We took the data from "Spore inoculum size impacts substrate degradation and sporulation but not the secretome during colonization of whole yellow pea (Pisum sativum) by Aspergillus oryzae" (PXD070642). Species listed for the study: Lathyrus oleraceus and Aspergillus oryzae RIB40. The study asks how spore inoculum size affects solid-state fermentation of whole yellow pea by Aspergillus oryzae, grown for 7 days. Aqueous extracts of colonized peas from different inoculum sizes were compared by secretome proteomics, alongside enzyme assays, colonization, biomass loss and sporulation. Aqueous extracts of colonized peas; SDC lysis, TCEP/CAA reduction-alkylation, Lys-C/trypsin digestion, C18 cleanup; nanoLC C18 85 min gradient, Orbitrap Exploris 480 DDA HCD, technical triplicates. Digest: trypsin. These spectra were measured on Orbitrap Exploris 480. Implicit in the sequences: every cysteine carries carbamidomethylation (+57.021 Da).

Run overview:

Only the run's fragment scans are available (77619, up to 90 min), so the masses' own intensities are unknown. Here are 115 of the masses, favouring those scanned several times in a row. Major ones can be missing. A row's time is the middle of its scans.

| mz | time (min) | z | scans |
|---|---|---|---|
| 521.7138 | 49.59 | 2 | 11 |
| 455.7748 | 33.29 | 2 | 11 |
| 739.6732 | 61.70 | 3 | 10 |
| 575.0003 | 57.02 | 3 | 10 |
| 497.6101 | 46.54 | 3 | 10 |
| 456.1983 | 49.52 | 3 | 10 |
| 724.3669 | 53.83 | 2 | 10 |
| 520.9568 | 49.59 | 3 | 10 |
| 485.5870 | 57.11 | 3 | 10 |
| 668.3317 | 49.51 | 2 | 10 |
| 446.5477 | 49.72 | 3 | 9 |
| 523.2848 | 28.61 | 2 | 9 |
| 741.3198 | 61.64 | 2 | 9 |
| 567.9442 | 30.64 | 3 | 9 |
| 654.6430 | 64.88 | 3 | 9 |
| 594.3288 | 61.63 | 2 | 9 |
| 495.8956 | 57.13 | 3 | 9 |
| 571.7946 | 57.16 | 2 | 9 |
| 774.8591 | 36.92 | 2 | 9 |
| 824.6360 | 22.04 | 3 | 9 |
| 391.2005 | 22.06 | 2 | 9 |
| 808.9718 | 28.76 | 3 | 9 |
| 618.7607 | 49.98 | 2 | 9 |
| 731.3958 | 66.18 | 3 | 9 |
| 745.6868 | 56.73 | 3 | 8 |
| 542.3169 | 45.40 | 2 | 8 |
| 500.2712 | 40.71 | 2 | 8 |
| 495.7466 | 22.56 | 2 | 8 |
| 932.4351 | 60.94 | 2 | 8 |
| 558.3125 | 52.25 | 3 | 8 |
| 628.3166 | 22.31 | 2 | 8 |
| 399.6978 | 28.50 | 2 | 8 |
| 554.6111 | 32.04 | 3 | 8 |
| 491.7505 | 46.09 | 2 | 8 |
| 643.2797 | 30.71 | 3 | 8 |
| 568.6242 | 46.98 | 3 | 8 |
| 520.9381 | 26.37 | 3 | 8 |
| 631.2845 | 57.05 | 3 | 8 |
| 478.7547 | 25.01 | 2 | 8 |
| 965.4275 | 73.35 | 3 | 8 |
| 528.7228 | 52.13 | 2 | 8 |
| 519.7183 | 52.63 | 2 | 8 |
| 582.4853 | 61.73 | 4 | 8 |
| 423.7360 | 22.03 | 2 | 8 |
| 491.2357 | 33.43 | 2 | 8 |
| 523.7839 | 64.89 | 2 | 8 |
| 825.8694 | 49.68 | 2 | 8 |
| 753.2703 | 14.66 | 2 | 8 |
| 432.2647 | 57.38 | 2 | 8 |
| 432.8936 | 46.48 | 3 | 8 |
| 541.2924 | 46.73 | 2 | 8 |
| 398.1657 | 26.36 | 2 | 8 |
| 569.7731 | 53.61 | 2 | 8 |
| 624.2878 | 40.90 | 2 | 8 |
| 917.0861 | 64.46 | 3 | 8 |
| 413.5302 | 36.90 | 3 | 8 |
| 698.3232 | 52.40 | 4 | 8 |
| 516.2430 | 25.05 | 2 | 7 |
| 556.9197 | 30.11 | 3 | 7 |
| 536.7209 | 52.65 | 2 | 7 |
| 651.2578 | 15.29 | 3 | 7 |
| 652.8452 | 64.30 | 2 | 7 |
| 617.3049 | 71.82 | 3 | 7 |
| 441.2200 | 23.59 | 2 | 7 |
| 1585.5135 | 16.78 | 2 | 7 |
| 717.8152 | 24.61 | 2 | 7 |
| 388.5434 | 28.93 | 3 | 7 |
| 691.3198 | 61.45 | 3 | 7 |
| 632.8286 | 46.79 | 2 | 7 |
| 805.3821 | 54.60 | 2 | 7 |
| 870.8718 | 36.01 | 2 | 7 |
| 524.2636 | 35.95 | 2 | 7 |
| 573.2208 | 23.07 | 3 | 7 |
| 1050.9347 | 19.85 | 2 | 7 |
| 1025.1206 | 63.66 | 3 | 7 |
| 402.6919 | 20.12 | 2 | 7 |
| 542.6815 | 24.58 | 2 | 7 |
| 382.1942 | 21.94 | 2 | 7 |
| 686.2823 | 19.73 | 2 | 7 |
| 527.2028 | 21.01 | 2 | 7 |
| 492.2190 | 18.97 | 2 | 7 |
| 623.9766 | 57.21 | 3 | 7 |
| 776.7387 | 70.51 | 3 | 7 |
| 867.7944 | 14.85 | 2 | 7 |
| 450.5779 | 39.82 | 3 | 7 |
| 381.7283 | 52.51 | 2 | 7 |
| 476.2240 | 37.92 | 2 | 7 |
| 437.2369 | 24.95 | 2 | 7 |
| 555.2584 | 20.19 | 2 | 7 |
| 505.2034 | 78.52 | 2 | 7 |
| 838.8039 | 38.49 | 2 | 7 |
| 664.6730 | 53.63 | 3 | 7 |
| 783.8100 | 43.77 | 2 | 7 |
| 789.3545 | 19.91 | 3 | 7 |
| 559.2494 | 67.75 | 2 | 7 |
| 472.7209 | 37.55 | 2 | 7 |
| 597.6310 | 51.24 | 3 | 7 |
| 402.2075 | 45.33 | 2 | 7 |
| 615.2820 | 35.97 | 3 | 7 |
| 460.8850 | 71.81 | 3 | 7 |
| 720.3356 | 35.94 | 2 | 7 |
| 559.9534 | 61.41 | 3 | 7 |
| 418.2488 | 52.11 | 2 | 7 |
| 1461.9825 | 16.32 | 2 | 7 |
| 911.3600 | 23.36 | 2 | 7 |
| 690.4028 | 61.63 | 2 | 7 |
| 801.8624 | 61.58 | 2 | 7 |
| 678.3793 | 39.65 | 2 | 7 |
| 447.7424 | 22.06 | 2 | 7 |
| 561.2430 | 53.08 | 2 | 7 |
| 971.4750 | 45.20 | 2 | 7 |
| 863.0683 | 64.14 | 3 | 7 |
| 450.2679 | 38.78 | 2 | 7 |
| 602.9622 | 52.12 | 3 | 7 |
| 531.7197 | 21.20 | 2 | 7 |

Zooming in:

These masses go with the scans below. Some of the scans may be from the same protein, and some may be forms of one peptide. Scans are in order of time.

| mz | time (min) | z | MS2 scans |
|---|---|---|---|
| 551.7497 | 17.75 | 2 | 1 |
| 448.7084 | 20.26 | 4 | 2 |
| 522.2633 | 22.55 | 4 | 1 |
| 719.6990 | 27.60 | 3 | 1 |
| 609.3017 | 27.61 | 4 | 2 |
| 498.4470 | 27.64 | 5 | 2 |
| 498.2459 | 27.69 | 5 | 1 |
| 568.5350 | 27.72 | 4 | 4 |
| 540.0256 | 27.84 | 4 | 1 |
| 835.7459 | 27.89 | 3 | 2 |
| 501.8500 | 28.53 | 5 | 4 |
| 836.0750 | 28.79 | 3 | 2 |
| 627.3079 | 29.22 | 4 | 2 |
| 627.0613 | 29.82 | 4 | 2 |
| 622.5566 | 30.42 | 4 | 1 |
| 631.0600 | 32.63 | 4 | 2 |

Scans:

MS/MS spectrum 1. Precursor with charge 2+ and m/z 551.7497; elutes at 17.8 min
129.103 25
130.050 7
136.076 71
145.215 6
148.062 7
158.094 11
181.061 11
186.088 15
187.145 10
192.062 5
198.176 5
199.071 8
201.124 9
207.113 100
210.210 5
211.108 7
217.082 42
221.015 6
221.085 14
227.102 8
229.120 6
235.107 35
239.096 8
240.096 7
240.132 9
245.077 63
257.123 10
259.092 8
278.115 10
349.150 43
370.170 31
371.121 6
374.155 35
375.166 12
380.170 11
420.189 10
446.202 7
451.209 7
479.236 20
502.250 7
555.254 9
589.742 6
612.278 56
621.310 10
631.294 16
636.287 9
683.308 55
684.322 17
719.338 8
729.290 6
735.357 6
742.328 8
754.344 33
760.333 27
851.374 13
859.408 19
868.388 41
Match: AYNAAGGQHVD (prob. 99%)
From: Alkaline protease 1 (alp1, P12547)
What each peak is: y3 370.170; y5 555.254; y6 612.278; y7 683.308; y8 754.344; y9 868.388; b2 235.107; b3 349.150; b4 420.189; y9-NH3 851.374; a2 207.113; int(NA-CO) 158.094; int(NA) 186.088; int(NAA) 257.123; int(YN) 278.115; int(GGQH) 380.170; immonium Y 136.076

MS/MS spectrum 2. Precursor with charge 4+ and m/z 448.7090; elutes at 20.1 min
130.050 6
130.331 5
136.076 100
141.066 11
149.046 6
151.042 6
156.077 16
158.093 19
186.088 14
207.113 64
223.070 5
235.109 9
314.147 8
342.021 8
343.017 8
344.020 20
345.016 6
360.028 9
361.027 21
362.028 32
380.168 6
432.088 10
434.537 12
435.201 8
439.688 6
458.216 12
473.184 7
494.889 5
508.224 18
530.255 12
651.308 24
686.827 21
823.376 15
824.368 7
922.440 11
Match: AYNAAGGQHVDSIGHGTH (prob. 99%)
From: Alkaline protease 1 (alp1, P12547)
What each peak is: y1 156.077; y3 314.147; y5 508.224; y8 823.376; y9 922.440; y10++ 530.255; y13++ 651.308; y13+++ 434.537; y14++ 686.827; y14+++ 458.216; b2 235.109; a2 207.113; int(NA-CO) 158.093; int(NA) 186.088; int(GGQH) 380.168; immonium Y 136.076

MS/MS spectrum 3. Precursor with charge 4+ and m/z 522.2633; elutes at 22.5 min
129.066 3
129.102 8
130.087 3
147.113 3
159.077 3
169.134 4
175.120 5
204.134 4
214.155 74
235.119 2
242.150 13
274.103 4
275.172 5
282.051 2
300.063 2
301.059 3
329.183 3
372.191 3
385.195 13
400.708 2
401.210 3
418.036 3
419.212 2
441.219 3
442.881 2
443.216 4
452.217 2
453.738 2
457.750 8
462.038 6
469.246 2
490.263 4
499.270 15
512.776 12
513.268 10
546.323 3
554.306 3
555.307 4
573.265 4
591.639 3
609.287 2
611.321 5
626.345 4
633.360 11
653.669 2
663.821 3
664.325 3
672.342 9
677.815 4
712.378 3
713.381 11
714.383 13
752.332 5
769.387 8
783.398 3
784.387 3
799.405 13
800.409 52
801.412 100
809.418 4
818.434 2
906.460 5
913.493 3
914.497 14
Match: AGGQHVDSIGHGTHVSGTIAGK (prob. 90%)
From: Alkaline protease 1 (alp1, P12547)
What each peak is: y1 147.113; y2 204.134; y3 275.172; y6 546.323; y7 633.360; y13++ 611.321; y17++ 818.434; y18+++ 591.639; y21+++ 672.342; b2 129.066; b8 752.332; b13++ 609.287; b14++ 677.815; b14+++ 452.217; b19++ 906.460; y1-H2O 129.102; y1-NH3 130.087; y17-H2O++ 809.418

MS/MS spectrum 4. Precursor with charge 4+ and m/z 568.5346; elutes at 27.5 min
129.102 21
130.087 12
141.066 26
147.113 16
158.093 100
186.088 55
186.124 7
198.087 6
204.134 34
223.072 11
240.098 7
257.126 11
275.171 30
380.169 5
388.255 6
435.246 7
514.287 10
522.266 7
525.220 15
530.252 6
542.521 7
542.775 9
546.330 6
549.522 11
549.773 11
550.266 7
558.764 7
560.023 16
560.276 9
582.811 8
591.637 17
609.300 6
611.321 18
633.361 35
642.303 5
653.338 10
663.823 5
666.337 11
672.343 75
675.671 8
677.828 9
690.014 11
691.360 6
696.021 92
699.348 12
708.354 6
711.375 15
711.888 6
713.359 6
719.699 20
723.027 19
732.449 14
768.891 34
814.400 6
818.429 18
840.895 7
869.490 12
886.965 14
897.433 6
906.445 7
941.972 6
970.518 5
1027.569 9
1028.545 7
Compared with scan 3, the neutral mass is about 185.09 Da heavier. Shared peaks include that scan's y2, y3, y6, y7, y13++, y17++, y18+++ and y21+++.
Match: NAAGGQHVDSIGHGTHVSGTIAGK (prob. 99%)
From: Alkaline protease 1 (alp1, P12547)
What each peak is: y1 147.113; y2 204.134; y3 275.171; y4 388.255; y6 546.330; y7 633.361; y9 869.490; y9++ 435.246; y10 970.518; y11 1027.569; y11++ 514.287; y12++ 582.811; y13++ 611.321; y15++ 711.375; y16++ 768.891; y17++ 818.429; y18++ 886.965; y18+++ 591.637; y20+++ 653.338; y21+++ 672.343; y22+++ 696.021; y22++++ 522.266; y23+++ 719.699; b2 186.088; b3 257.126; b21+++ 666.337; b22+++ 690.014; y1-H2O 129.102; y1-NH3 130.087; y2-H2O 186.124; y19-H2O++ 941.972; b3-NH3 240.098; b14-H2O++ 642.303; a2 158.093; int(GGQH) 380.169

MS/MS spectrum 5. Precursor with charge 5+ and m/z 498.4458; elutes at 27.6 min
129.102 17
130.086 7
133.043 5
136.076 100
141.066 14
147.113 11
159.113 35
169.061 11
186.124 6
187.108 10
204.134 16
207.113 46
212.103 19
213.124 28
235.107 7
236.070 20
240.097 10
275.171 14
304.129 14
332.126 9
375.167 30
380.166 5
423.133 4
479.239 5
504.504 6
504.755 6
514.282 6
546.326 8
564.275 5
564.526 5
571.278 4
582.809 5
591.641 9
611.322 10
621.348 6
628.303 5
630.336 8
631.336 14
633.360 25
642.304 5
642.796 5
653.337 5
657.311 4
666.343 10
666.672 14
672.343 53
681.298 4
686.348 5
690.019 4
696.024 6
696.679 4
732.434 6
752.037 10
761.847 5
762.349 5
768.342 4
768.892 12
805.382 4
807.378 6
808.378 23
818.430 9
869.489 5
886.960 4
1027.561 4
Compared with scan 4, the neutral mass is about 217.08 Da heavier. Recurring here: that scan's y13++, y16++, y17++, y18++, y18+++, y20+++, y21+++ and y22+++.
Match: AYN(-nh3)AAGGQHVDSIGHGTHVSGTIAGK (prob. 65%); alternatively AYNAAGGQ(-nh3)HVDSIGHGTHVSGTIAGK (prob. 5%)
Localization is not certain.
From: Alkaline protease 1 (alp1, P12547), if the peptide is right
What each peak is (first sequence): y1 147.113; y2 204.134; y3 275.171; y6 546.326; y7 633.360; y8 732.434; y9 869.489; y11 1027.561; y11++ 514.282; y12++ 582.809; y13++ 611.322; y16++ 768.892; y17++ 818.430; y18++ 886.960; y18+++ 591.641; y20+++ 653.337; y21+++ 672.343; y22+++ 696.024; y24+++ 752.037; b2 235.107; b3 332.126; y1-H2O 129.102; y1-NH3 130.086; y2-H2O 186.124; y2-NH3 187.108; a2 207.113; a3 304.129; int(N(-nh3)A-CO) 141.066; int(N(-nh3)A) 169.061; int(N(-nh3)AA) 240.097; int(GGQH) 380.166; immonium Y 136.076

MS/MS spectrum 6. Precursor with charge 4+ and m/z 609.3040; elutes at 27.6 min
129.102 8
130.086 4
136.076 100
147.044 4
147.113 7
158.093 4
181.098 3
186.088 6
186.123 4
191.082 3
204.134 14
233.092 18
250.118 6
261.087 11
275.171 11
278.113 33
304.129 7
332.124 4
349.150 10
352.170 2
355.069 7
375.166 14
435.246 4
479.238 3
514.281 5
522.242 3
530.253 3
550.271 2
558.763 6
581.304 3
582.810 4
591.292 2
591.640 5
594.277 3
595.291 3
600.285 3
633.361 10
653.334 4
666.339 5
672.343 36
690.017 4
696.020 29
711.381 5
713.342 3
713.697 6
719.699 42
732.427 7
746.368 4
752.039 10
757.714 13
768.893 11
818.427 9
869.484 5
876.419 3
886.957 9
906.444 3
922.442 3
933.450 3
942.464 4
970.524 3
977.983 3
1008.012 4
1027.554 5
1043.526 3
Against scan 4, this peptide measures about 163.08 Da heavier. Shared peaks include that scan's y16++, y17++, y18++, y18+++, y20+++, y21+++, y22+++ and y23+++.
Match: YNAAGGQHVDSIGHGTHVSGTIAGK (prob. 99%)
From: Alkaline protease 1 (alp1, P12547)
What each peak is: y1 147.113; y2 204.134; y3 275.171; y7 633.361; y8 732.427; y9 869.484; y9++ 435.246; y10 970.524; y11 1027.554; y11++ 514.281; y12++ 582.810; y15++ 711.381; y16++ 768.893; y17++ 818.427; y18++ 886.957; y18+++ 591.640; y20+++ 653.334; y21++ 1008.012; y21+++ 672.343; y22++ 1043.526; y22+++ 696.020; y23+++ 719.699; y24+++ 757.714; b2 278.113; b3 349.150; y1-H2O 129.102; y1-NH3 130.086; y2-H2O 186.123; b2-NH3 261.087; b3-NH3 332.124; a2 250.118; int(NA-CO) 158.093; int(NA) 186.088; immonium Y 136.076

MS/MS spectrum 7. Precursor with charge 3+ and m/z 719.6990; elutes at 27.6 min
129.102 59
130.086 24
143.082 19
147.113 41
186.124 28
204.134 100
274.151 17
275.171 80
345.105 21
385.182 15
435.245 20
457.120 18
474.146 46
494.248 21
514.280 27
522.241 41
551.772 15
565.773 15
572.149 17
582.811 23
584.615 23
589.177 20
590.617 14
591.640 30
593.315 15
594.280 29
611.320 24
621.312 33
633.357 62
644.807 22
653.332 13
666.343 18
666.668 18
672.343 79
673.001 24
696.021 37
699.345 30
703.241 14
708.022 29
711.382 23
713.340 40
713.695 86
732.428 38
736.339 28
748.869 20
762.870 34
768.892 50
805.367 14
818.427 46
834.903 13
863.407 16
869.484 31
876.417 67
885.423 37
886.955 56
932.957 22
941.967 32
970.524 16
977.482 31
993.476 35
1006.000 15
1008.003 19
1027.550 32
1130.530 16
Against scan 3, this peptide measures about 71.05 Da heavier. The peaks in common include scan 3's y1, y2, y3, y7, y13++, y17++ and y21+++. Shifted by that mass, divided by the ion's charge: that scan's b13++ to 644.807 (b14++ here), b14++ to 713.340 (b15++ here), b19++ to 941.967 (b20++ here).
Match: AAGGQHVDSIGHGTHVSGTIAGK (prob. 99%)
From: Alkaline protease 1 (alp1, P12547)
What each peak is: y1 147.113; y2 204.134; y3 275.171; y7 633.357; y8 732.428; y9 869.484; y9++ 435.245; y10 970.524; y11 1027.550; y11++ 514.280; y12++ 582.811; y13++ 611.320; y15++ 711.382; y16++ 768.892; y17++ 818.427; y18++ 886.955; y20+++ 653.332; y21++ 1008.003; y21+++ 672.343; y22+++ 696.021; b2 143.082; b5 385.182; b6 522.241; b7 621.312; b8 736.339; b11 993.476; b12 1130.530; b12++ 565.773; b13++ 594.280; b14++ 644.807; b15++ 713.340; b16++ 762.870; b18++ 834.903; b19++ 885.423; b20++ 941.967; b21++ 977.482; b22++ 1006.000; y1-H2O 129.102; y1-NH3 130.086; y2-H2O 186.124; b9-H2O 805.367; b19-H2O++ 876.417; b20-H2O++ 932.957; a6 494.248; a7 593.315; parent-H2O+++ 713.695

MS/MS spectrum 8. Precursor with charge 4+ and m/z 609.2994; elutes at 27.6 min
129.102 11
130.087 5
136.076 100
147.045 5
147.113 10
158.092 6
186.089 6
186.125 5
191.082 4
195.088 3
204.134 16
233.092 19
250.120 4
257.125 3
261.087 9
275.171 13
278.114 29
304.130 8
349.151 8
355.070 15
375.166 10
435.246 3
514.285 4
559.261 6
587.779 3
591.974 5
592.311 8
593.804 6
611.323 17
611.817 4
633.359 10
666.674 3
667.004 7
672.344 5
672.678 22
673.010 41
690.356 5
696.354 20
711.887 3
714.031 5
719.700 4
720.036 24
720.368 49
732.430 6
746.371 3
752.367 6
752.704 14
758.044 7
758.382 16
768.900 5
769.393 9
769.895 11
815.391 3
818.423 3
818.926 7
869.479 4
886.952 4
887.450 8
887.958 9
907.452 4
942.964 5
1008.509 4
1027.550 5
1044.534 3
The same precursor as scan 6 and at about the same time. Recurring here: scan 6's y9++, y11, y11++, y16++, y17++, y18++, y21+++ and y23+++.
Match: YNAAGGQHVDSIGHGTHVSGTIAGK (prob. 99%)
From: Alkaline protease 1 (alp1, P12547)
What each peak is: y1 147.113; y2 204.134; y3 275.171; y7 633.359; y8 732.430; y9 869.479; y9++ 435.246; y11 1027.550; y11++ 514.285; y13++ 611.323; y16++ 768.900; y17++ 818.423; y18++ 886.952; y21+++ 672.344; y23+++ 719.700; b2 278.114; b3 349.151; y1-H2O 129.102; y1-NH3 130.087; y2-H2O 186.125; b2-NH3 261.087; a2 250.120; int(AGG) 186.089; int(NAA) 257.125; immonium Y 136.076

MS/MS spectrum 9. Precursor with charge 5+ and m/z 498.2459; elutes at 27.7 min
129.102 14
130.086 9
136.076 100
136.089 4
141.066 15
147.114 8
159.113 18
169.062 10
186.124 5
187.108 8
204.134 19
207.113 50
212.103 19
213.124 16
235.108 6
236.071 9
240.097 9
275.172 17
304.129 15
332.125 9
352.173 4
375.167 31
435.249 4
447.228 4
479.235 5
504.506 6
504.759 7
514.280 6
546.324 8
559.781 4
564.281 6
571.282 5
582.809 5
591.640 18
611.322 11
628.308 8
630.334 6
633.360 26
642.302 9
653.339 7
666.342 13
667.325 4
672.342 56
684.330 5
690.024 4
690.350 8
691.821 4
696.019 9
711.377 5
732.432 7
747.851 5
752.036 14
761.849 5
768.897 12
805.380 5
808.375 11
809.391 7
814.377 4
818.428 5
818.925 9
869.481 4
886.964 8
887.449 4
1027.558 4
Match: unassigned

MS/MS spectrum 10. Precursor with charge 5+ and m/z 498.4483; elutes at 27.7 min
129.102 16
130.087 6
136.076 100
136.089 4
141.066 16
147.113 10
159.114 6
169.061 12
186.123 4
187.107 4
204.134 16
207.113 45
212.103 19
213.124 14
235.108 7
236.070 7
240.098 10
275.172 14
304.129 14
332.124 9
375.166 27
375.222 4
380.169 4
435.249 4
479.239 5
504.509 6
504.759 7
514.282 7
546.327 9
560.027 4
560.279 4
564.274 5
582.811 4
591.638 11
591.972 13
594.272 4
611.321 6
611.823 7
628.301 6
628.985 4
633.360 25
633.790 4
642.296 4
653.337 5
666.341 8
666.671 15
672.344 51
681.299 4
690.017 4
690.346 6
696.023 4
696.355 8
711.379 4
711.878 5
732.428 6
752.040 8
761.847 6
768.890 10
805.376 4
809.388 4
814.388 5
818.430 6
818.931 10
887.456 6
Match: AYN(-nh3)AAGGQHVDSIGHGTHVSGTIAGK (prob. 35%)
From: Alkaline protease 1 (alp1, P12547), if the peptide is right
What each peak is: y1 147.113; y2 204.134; y3 275.172; y6 546.327; y7 633.360; y8 732.428; y9++ 435.249; y11++ 514.282; y12++ 582.811; y13++ 611.321; y15++ 711.379; y16++ 768.890; y17++ 818.430; y18+++ 591.638; y20+++ 653.337; y21+++ 672.344; y22+++ 696.023; y24+++ 752.040; b2 235.108; b3 332.124; y1-H2O 129.102; y1-NH3 130.087; y2-H2O 186.123; y2-NH3 187.107; a2 207.113; a3 304.129; int(N(-nh3)A-CO) 141.066; int(N(-nh3)A) 169.061; int(N(-nh3)AA) 240.098; int(GGQH) 380.169; immonium Y 136.076; y18+++ M+1 591.972; y13++ M+1 611.823; y22+++ M+1 696.355; y15++ M+1 711.878; y17++ M+1 818.931

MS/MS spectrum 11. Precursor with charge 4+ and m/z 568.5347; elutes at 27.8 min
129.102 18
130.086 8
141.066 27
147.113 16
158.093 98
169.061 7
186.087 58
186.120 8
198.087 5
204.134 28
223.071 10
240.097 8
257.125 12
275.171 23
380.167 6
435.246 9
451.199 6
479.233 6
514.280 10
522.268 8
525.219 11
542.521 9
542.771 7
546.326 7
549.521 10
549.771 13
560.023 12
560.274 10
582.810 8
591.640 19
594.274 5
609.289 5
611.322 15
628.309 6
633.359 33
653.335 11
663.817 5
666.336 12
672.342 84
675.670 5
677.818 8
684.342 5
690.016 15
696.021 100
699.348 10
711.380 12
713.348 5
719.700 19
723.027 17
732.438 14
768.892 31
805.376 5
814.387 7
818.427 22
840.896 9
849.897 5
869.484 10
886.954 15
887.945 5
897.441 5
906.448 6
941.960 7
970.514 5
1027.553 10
The same precursor as scan 4 and at about the same time. Recurring here: that scan's y17++, y18++, y18+++, y20+++, y21+++, y22+++, y22++++ and y23+++.
Match: NAAGGQHVDSIGHGTHVSGTIAGK (prob. 99%)
From: Alkaline protease 1 (alp1, P12547)
What each peak is: y1 147.113; y2 204.134; y3 275.171; y6 546.326; y7 633.359; y9 869.484; y9++ 435.246; y11 1027.553; y11++ 514.280; y12++ 582.810; y13++ 611.322; y15++ 711.380; y16++ 768.892; y17++ 818.427; y18++ 886.954; y18+++ 591.640; y20+++ 653.335; y21+++ 672.342; y22+++ 696.021; y22++++ 522.268; y23+++ 719.700; b2 186.087; b3 257.125; y1-H2O 129.102; y1-NH3 130.086; y4-NH3++ 186.120; b2-NH3 169.061; b3-NH3 240.097; a2 158.093; int(GGQH) 380.167

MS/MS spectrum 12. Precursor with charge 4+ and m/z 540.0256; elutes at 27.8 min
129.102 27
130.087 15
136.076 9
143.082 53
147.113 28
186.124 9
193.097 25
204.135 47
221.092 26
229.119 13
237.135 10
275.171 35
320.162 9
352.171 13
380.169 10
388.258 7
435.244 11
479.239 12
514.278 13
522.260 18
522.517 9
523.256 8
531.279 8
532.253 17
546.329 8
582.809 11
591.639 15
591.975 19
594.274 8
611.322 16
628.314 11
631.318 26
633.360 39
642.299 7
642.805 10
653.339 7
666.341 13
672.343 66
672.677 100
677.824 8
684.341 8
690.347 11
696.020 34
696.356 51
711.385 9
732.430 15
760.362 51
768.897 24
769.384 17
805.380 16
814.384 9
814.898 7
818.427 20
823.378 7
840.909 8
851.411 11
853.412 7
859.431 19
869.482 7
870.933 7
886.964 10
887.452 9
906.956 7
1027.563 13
Same neutral mass as scan 7, in a different charge state and at about the same time. The peaks in common include that scan's y13++, y15++, y16++, y17++, y18++, y20+++, y21+++ and y22+++.
Match: AAGGQHVDSIGHGTHVSGTIAGK (prob. 99%)
From: Alkaline protease 1 (alp1, P12547)
What each peak is: y1 147.113; y2 204.135; y3 275.171; y4 388.258; y6 546.329; y7 633.360; y8 732.430; y9 869.482; y9++ 435.244; y11 1027.563; y11++ 514.278; y12++ 582.809; y13++ 611.322; y15++ 711.385; y16++ 768.897; y17++ 818.427; y18++ 886.964; y18+++ 591.639; y20+++ 653.339; y21+++ 672.343; y22+++ 696.020; b2 143.082; b9 823.378; b13++ 594.274; b20+++ 628.314; y1-H2O 129.102; y1-NH3 130.087; y2-H2O 186.124; int(HV) 237.135; int(GGQH) 380.169; y18+++ M+1 591.975; y21+++ M+1 672.677; y22+++ M+1 696.356

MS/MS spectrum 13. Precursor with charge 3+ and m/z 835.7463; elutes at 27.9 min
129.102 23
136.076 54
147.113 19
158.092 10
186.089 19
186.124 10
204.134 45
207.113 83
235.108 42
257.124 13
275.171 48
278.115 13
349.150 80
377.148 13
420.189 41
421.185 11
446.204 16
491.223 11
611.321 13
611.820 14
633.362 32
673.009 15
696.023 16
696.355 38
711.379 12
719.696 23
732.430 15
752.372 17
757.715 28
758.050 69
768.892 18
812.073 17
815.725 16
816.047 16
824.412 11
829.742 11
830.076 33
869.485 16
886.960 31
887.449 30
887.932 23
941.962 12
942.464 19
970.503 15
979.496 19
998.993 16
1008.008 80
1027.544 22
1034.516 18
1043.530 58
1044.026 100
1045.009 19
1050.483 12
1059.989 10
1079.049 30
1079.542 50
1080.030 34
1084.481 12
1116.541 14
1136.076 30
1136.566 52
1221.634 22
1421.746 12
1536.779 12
Relative to scan 6, the neutral mass is about 71.03 Da heavier. The peaks in common include that scan's y11, y15++, y16++, y18++, y21++, y22++, y23+++ and y24+++. Moved by the same mass: scan 6's b2 to 349.150 (b3 here), b3 to 420.189 (b4 here).
Match: AYNAAGGQHVDSIGHGTHVSGTIAGK (prob. 99%)
From: Alkaline protease 1 (alp1, P12547)
What each peak is: y1 147.113; y2 204.134; y3 275.171; y7 633.362; y8 732.430; y9 869.485; y11 1027.544; y13 1221.634; y13++ 611.321; y15 1421.746; y15++ 711.379; y16 1536.779; y16++ 768.892; y18++ 886.960; y20++ 979.496; y21++ 1008.008; y22++ 1043.530; y23++ 1079.049; y23+++ 719.696; y24++ 1136.076; y24+++ 757.715; y25+++ 812.073; b2 235.108; b3 349.150; b4 420.189; b5 491.223; b11 1084.481; y1-H2O 129.102; y2-H2O 186.124; y19-NH3++ 942.464; y20-H2O++ 970.503; y21-H2O++ 998.993; y22-H2O++ 1034.516; b22-H2O++ 1050.483; a2 207.113; parent-H2O+++ 829.742; parent-NH3+++ 830.076; int(NA-CO) 158.092; int(NA) 186.089; int(NAA) 257.124; int(YN) 278.115; immonium Y 136.076; y13++ M+1 611.820; y24+++ M+1 758.050; y22++ M+1 1044.026; y23++ M+1 1079.542

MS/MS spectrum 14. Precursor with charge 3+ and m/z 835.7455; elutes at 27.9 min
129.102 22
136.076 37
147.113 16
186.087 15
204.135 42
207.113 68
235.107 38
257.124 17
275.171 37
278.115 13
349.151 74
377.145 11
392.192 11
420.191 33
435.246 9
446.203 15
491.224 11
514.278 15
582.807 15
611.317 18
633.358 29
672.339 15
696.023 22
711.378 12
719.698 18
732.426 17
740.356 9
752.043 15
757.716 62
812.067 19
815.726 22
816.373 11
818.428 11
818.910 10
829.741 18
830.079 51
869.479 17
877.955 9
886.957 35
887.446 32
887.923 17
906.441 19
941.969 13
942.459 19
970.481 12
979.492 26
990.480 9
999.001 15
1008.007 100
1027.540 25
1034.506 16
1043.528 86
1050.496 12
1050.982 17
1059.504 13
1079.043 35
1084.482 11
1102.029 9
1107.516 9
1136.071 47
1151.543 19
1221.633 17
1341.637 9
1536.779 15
The same precursor as scan 13 and at about the same time. Shared peaks include that scan's y20++, y21++, y22++, y23++, y23+++, y24++, y24+++ and y25+++.
Match: AYNAAGGQHVDSIGHGTHVSGTIAGK (prob. 99%)
From: Alkaline protease 1 (alp1, P12547)
What each peak is: y1 147.113; y2 204.135; y3 275.171; y7 633.358; y8 732.426; y9 869.479; y9++ 435.246; y11 1027.540; y11++ 514.278; y12++ 582.807; y13 1221.633; y13++ 611.317; y15++ 711.378; y16 1536.779; y17++ 818.428; y18++ 886.957; y20++ 979.492; y21++ 1008.007; y22++ 1043.528; y23++ 1079.043; y23+++ 719.698; y24++ 1136.071; y24+++ 757.716; y25+++ 812.067; b2 235.107; b3 349.151; b4 420.191; b5 491.224; b11 1084.482; b14 1341.637; b22++ 1059.504; b24++ 1151.543; y1-H2O 129.102; y18-H2O++ 877.955; y19-H2O++ 941.969; y19-NH3++ 942.459; y20-H2O++ 970.481; y21-H2O++ 999.001; y22-H2O++ 1034.506; b22-H2O++ 1050.496; b22-NH3++ 1050.982; b23-NH3++ 1107.516; a2 207.113; a4 392.192; parent-H2O+++ 829.741; parent-NH3+++ 830.079; int(NA) 186.087; int(NAA) 257.124; int(YN) 278.115; immonium Y 136.076

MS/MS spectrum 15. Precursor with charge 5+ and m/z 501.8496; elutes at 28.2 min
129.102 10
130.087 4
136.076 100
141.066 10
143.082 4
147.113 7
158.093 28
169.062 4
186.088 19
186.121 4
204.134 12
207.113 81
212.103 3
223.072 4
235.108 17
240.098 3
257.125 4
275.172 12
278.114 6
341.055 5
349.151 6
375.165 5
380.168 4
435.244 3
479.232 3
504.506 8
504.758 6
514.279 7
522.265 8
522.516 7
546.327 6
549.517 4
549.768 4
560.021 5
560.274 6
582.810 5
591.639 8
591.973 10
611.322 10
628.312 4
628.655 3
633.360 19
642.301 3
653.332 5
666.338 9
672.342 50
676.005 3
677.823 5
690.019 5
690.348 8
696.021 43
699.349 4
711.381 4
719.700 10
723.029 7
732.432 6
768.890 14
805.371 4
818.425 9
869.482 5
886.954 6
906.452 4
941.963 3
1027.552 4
Same neutral mass as scan 14, in a different charge state and at about the same time. Shared peaks include that scan's y11, y11++, y12++, y13++, y15++, y17++, y18++ and y23+++.
Match: AYNAAGGQHVDSIGHGTHVSGTIAGK (prob. 99%)
From: Alkaline protease 1 (alp1, P12547)
What each peak is: y1 147.113; y2 204.134; y3 275.172; y6 546.327; y7 633.360; y8 732.432; y9 869.482; y9++ 435.244; y11 1027.552; y11++ 514.279; y12++ 582.810; y13++ 611.322; y15++ 711.381; y16++ 768.890; y17++ 818.425; y18++ 886.954; y18+++ 591.639; y20+++ 653.332; y21+++ 672.342; y22+++ 696.021; y23+++ 719.700; b2 235.108; b3 349.151; y1-H2O 129.102; y1-NH3 130.087; y4-NH3++ 186.121; a2 207.113; int(AA) 143.082; int(NA-CO) 158.093; int(NA) 186.088; int(NAA) 257.125; int(YN) 278.114; int(GGQH) 380.168; immonium Y 136.076; y18+++ M+1 591.973

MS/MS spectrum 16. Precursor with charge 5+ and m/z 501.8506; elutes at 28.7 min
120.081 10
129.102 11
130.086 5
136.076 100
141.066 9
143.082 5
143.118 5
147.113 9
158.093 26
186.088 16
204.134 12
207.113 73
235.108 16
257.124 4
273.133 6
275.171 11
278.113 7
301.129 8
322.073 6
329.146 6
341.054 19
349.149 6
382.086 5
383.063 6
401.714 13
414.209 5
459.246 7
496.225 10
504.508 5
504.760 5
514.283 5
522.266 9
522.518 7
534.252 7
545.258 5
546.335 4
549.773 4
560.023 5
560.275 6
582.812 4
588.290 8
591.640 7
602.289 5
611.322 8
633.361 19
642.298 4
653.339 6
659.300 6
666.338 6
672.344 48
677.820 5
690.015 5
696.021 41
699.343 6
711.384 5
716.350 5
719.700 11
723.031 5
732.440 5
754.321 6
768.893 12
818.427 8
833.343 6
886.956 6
Same neutral mass as scan 13, in a different charge state. The peaks in common include scan 13's y2, y3, y7, y13++, y15++, y16++, y18++ and y23+++.
Match: AYNAAGGQHVDSIGHGTHVSGTIAGK (prob. 99%)
From: Alkaline protease 1 (alp1, P12547)
What each peak is: y1 147.113; y2 204.134; y3 275.171; y7 633.361; y11++ 514.283; y12++ 582.812; y13++ 611.322; y15++ 711.384; y16++ 768.893; y17++ 818.427; y18++ 886.956; y18+++ 591.640; y20+++ 653.339; y21+++ 672.344; y22+++ 696.021; y23+++ 719.700; b2 235.108; b3 349.149; y1-H2O 129.102; y1-NH3 130.086; a2 207.113; int(AA) 143.082; int(NA-CO) 158.093; int(NA) 186.088; int(NAA) 257.124; int(YN) 278.113; immonium Y 136.076
Further peaks fit a co-eluting peptide: HYIMNEQEHFR, charge 3, m/z 501.90; its peaks: b2 301.129; y3 459.246; b4 545.258; y4 588.290; b5 659.300; y5 716.350

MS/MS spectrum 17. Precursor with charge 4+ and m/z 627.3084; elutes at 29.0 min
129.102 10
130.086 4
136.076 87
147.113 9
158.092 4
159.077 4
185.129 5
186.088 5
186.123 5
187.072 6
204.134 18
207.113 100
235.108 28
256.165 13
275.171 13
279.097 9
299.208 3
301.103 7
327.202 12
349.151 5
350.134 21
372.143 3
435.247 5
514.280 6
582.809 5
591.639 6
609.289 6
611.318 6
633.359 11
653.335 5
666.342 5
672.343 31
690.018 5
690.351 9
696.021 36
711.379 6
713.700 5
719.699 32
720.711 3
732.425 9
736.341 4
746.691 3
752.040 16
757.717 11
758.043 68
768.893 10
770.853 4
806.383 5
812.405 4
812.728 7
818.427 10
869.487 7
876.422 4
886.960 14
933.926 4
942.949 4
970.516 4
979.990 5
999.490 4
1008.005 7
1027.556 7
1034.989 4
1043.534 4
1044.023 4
Relative to scan 13, the neutral mass is about 0.99 Da heavier. The peaks in common include scan 13's y11, y13++, y15++, y16++, y18++, y21++, y22++ and y23+++. Shifted by that mass, divided by the ion's charge: scan 13's b3 to 350.134, y24+++ to 758.043, y25+++ to 812.405.
Match: AYN(deam)AAGGQHVDSIGHGTHVSGTIAGK (prob. 60%); alternatively AYNAAGGQHVDSIGHGTHVSGTIAGK at M+1 (prob. 30%); alternatively AYNAAGGQ(deam)HVDSIGHGTHVSGTIAGK (prob. 5%)
From: Alkaline protease 1 (alp1, P12547)
What each peak is (first sequence): y1 147.113; y2 204.134; y3 275.171; y7 633.359; y8 732.425; y9 869.487; y9++ 435.247; y11 1027.556; y11++ 514.280; y12++ 582.809; y13++ 611.318; y15++ 711.379; y16++ 768.893; y17++ 818.427; y18++ 886.960; y18+++ 591.639; y20+++ 653.335; y21++ 1008.005; y21+++ 672.343; y22++ 1043.534; y22+++ 696.021; y23+++ 719.699; y24+++ 758.043; y25+++ 812.405; b2 235.108; b3 350.134; y1-H2O 129.102; y1-NH3 130.086; y2-H2O 186.123; y21-NH3++ 999.490; a2 207.113; int(GQ-CO) 158.092; int(GT) 159.077; int(IA) 185.129; int(GQ) 186.088; int(N(deam)A) 187.072; int(YN(deam)) 279.097; immonium Y 136.076

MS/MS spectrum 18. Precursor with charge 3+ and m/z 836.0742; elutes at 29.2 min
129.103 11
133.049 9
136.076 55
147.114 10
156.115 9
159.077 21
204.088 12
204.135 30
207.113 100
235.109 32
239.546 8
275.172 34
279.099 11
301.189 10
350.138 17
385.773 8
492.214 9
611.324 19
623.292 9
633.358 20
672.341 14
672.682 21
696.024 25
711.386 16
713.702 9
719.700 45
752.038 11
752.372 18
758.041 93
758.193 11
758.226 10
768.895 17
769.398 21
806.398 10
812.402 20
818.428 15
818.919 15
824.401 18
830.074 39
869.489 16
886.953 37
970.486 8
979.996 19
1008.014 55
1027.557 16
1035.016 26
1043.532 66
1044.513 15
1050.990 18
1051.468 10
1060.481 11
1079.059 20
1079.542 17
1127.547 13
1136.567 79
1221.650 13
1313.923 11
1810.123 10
Compared with scan 13, the neutral mass is about 0.98 Da heavier. Shared peaks include scan 13's y13++, y15++, y16++, y18++, y21++, y22++, y23++ and y23+++. Shifted by that mass, divided by the ion's charge: scan 13's b3 to 350.138, b5 to 492.214, y24++ to 1136.567, y24+++ to 758.041, y25+++ to 812.402.
Match: AYN(deam)AAGGQHVDSIGHGTHVSGTIAGK (prob. 99%)
From: Alkaline protease 1 (alp1, P12547)
What each peak is: y1 147.114; y2 204.135; y3 275.172; y7 633.358; y9 869.489; y11 1027.557; y13 1221.650; y13++ 611.324; y15++ 711.386; y16++ 768.895; y17++ 818.428; y18++ 886.953; y21++ 1008.014; y22++ 1043.532; y23++ 1079.059; y23+++ 719.700; y24++ 1136.567; y24+++ 758.041; y25+++ 812.402; b2 235.109; b3 350.138; b5 492.214; y1-H2O 129.103; y20-H2O++ 970.486; y22-NH3++ 1035.016; y24-H2O++ 1127.547; b22-H2O++ 1050.990; b22-NH3++ 1051.468; a2 207.113; parent-H2O+++ 830.074; int(GT) 159.077; int(YN(deam)) 279.099; immonium Y 136.076; y16++ M+1 769.398

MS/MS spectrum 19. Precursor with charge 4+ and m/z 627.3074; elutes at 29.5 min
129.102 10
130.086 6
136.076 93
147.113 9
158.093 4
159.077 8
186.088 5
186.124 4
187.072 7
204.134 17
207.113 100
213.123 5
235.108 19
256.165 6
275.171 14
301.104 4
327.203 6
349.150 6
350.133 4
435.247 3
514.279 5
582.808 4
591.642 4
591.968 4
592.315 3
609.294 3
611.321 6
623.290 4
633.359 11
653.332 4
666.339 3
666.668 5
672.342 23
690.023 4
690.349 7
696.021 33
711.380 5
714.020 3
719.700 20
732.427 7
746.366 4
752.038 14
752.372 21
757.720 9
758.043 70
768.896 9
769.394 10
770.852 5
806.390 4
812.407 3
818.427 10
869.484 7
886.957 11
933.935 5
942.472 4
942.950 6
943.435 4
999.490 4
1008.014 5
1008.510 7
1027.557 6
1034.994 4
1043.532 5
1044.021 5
Match: AYN(deam)AAGGQHVDSIGHGTHVSGTIAGK (prob. 45%); alternatively AYNAAGGQHVDSIGHGTHVSGTIAGK at M+1 (prob. 30%); alternatively AYNAAGGQ(deam)HVDSIGHGTHVSGTIAGK (prob. 25%)
From: Alkaline protease 1 (alp1, P12547)
What each peak is (first sequence): y1 147.113; y2 204.134; y3 275.171; y7 633.359; y8 732.427; y9 869.484; y9++ 435.247; y11 1027.557; y11++ 514.279; y12++ 582.808; y13++ 611.321; y15++ 711.380; y16++ 768.896; y17++ 818.427; y18++ 886.957; y18+++ 591.642; y20+++ 653.332; y21++ 1008.014; y21+++ 672.342; y22++ 1043.532; y22+++ 696.021; y23+++ 719.700; y24+++ 758.043; y25+++ 812.407; b2 235.108; b3 350.133; y1-H2O 129.102; y1-NH3 130.086; y2-H2O 186.124; y19-NH3++ 942.472; y21-NH3++ 999.490; a2 207.113; int(GQ-CO) 158.093; int(GT) 159.077; int(GQ) 186.088; int(N(deam)A) 187.072; immonium Y 136.076; y16++ M+1 769.394; y21++ M+1 1008.510

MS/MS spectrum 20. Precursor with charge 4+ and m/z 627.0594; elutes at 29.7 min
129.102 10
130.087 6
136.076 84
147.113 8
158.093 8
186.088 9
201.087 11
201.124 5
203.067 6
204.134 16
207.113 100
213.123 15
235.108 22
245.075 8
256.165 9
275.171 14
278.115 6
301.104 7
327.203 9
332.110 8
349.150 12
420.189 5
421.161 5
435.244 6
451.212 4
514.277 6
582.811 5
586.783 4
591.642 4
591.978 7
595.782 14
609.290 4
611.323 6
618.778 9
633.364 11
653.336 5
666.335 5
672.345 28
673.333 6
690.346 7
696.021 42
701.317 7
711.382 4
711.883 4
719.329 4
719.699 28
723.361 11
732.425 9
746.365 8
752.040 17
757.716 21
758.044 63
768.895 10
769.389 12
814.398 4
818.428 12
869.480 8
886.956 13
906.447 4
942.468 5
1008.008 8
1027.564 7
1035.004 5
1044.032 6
Same neutral mass as scan 15, at another charge, but 2 min later. Shared peaks include that scan's y16++, y17++, y18++, y18+++, y20+++, y21+++, y22+++ and y23+++.
Match: AYNAAGGQHVDSIGHGTHVSGTIAGK (prob. 99%)
From: Alkaline protease 1 (alp1, P12547)
What each peak is: y1 147.113; y2 204.134; y3 275.171; y7 633.364; y8 732.425; y9 869.480; y9++ 435.244; y11 1027.564; y11++ 514.277; y12++ 582.811; y13++ 611.323; y15++ 711.382; y16++ 768.895; y17++ 818.428; y18++ 886.956; y18+++ 591.642; y20+++ 653.336; y21++ 1008.008; y21+++ 672.345; y22+++ 696.021; y23+++ 719.699; y24+++ 757.716; b2 235.108; b3 349.150; b4 420.189; y1-H2O 129.102; y1-NH3 130.087; y19-NH3++ 942.468; y22-NH3++ 1035.004; a2 207.113; int(NA-CO) 158.093; int(NA) 186.088; int(SI) 201.124; int(DS) 203.067; int(YN) 278.115; immonium Y 136.076; y18+++ M+1 591.978; y15++ M+1 711.883

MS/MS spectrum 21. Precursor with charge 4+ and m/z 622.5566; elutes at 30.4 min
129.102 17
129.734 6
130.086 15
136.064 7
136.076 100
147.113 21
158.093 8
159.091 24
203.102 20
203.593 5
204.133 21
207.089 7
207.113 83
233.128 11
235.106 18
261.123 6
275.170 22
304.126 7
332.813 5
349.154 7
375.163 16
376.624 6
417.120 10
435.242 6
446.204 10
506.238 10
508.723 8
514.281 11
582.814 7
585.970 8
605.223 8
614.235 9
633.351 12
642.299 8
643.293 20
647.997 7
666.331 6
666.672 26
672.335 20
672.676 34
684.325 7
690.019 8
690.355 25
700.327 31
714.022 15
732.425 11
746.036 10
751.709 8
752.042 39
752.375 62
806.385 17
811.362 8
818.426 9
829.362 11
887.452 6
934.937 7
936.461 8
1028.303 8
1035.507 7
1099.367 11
Match: AYNAAGGQHVD(-h2o)SIGHGTHVSGTIAGK (prob. 15%); alternatively AYNAAGGQHVDS(-h2o)IGHGTHVSGTIAGK (prob. 10%)
Localization is not certain.
From: Alkaline protease 1 (alp1, P12547), if the peptide is right
What each peak is (first sequence): y1 147.113; y2 204.133; y3 275.170; y7 633.351; y8 732.425; y9++ 435.242; y11++ 514.281; y12++ 582.814; y21+++ 666.331; y22+++ 690.019; y24+++ 751.709; b2 235.106; b3 349.154; y1-H2O 129.102; y1-NH3 130.086; a2 207.113; immonium Y 136.076

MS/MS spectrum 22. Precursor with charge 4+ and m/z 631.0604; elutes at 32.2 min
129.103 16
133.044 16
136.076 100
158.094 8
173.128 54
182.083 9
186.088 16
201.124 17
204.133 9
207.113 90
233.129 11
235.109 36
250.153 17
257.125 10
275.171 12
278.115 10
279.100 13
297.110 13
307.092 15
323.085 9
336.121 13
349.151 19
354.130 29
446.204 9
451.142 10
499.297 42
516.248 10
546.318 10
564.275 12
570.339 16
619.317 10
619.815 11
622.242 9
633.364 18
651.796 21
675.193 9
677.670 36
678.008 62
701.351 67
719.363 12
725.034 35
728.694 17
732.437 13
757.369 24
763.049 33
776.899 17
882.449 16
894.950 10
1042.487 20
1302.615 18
Match: AYNAAGGQHVDSIGH(ox)GTHVSGTIAGK (prob. 35%); alternatively AYNAAGGQHVDSIGHGTH(ox)VSGTIAGK (prob. 35%)
Localization is not certain.
From: Alkaline protease 1 (alp1, P12547), if the peptide is right
What each peak is (first sequence): y2 204.133; y3 275.171; y6 546.318; y7 633.364; y8 732.437; y13++ 619.317; y15++ 719.363; y16++ 776.899; y18++ 894.950; y21+++ 677.670; y22+++ 701.351; y23+++ 725.034; y24+++ 763.049; b2 235.109; b3 349.151; y1-H2O 129.103; a2 207.113; int(NA-CO) 158.094; int(SI-CO) 173.128; int(NA) 186.088; int(SI) 201.124; int(NAA) 257.125; int(YN) 278.115; immonium Y 136.076; y13++ M+1 619.815; y21+++ M+1 678.008

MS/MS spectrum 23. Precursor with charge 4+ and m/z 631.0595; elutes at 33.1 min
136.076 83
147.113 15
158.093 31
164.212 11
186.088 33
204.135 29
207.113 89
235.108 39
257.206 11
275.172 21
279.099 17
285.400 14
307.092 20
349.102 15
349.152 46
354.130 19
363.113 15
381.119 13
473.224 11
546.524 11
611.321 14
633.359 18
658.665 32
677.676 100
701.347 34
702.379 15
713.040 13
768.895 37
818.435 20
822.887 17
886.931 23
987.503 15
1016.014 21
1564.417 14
Match: AYNAAGGQH(ox)VDSIGHGTHVSGTIAGK (prob. 35%)
From: Alkaline protease 1 (alp1, P12547), if the peptide is right
What each peak is: y1 147.113; y2 204.135; y3 275.172; y7 633.359; y13++ 611.321; y16++ 768.895; y17++ 818.435; y20++ 987.503; y20+++ 658.665; y21++ 1016.014; y21+++ 677.676; y22+++ 701.347; b2 235.108; b3 349.152; y15-H2O++ 702.379; a2 207.113; int(NA-CO) 158.093; int(NA) 186.088; immonium Y 136.076

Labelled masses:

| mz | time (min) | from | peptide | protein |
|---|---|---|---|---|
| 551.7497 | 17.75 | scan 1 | AYNAAGGQHVD | alp1 |
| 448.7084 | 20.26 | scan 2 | AYNAAGGQHVDSIGHGTH | alp1 |
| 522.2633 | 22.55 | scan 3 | AGGQHVDSIGHGTHVSGTIAGK | alp1 |
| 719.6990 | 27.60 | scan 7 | AAGGQHVDSIGHGTHVSGTIAGK | alp1 |
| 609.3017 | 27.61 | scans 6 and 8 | YNAAGGQHVDSIGHGTHVSGTIAGK | alp1 |
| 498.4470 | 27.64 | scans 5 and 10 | AYN(-nh3)AAGGQHVDSIGHGTHVSGTIAGK (uncertain) | alp1, if the peptide is right |
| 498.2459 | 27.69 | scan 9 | unknown | - |
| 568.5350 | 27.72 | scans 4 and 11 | NAAGGQHVDSIGHGTHVSGTIAGK | alp1 |
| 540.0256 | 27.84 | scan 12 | AAGGQHVDSIGHGTHVSGTIAGK | alp1 |
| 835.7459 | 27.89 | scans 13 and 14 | AYNAAGGQHVDSIGHGTHVSGTIAGK | alp1 |
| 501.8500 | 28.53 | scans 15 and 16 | AYNAAGGQHVDSIGHGTHVSGTIAGK | alp1 |
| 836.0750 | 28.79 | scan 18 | AYN(deam)AAGGQHVDSIGHGTHVSGTIAGK | alp1 |
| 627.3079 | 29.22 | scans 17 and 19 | AYN(deam)AAGGQHVDSIGHGTHVSGTIAGK (modification uncertain) | alp1 |
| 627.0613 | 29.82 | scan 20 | AYNAAGGQHVDSIGHGTHVSGTIAGK | alp1 |
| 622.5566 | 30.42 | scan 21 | AYNAAGGQHVD(-h2o)SIGHGTHVSGTIAGK (only a guess) | alp1, if the peptide is right |
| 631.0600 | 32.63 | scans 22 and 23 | AYNAAGGQH(ox)VDSIGHGTHVSGTIAGK (only a guess) | alp1, if the peptide is right |

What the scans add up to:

- Scans 1, 2, 3, 4, 6, 7, 8, 11, 12, 13, 14, 15, 16, 17, 18, 19 and 20: 7 peptides of Alkaline protease 1 (alp1, P12547). These scans cover residues 179-204 of its 403 residues. Scans 5, 10, 21, 22 and 23 may belong here too.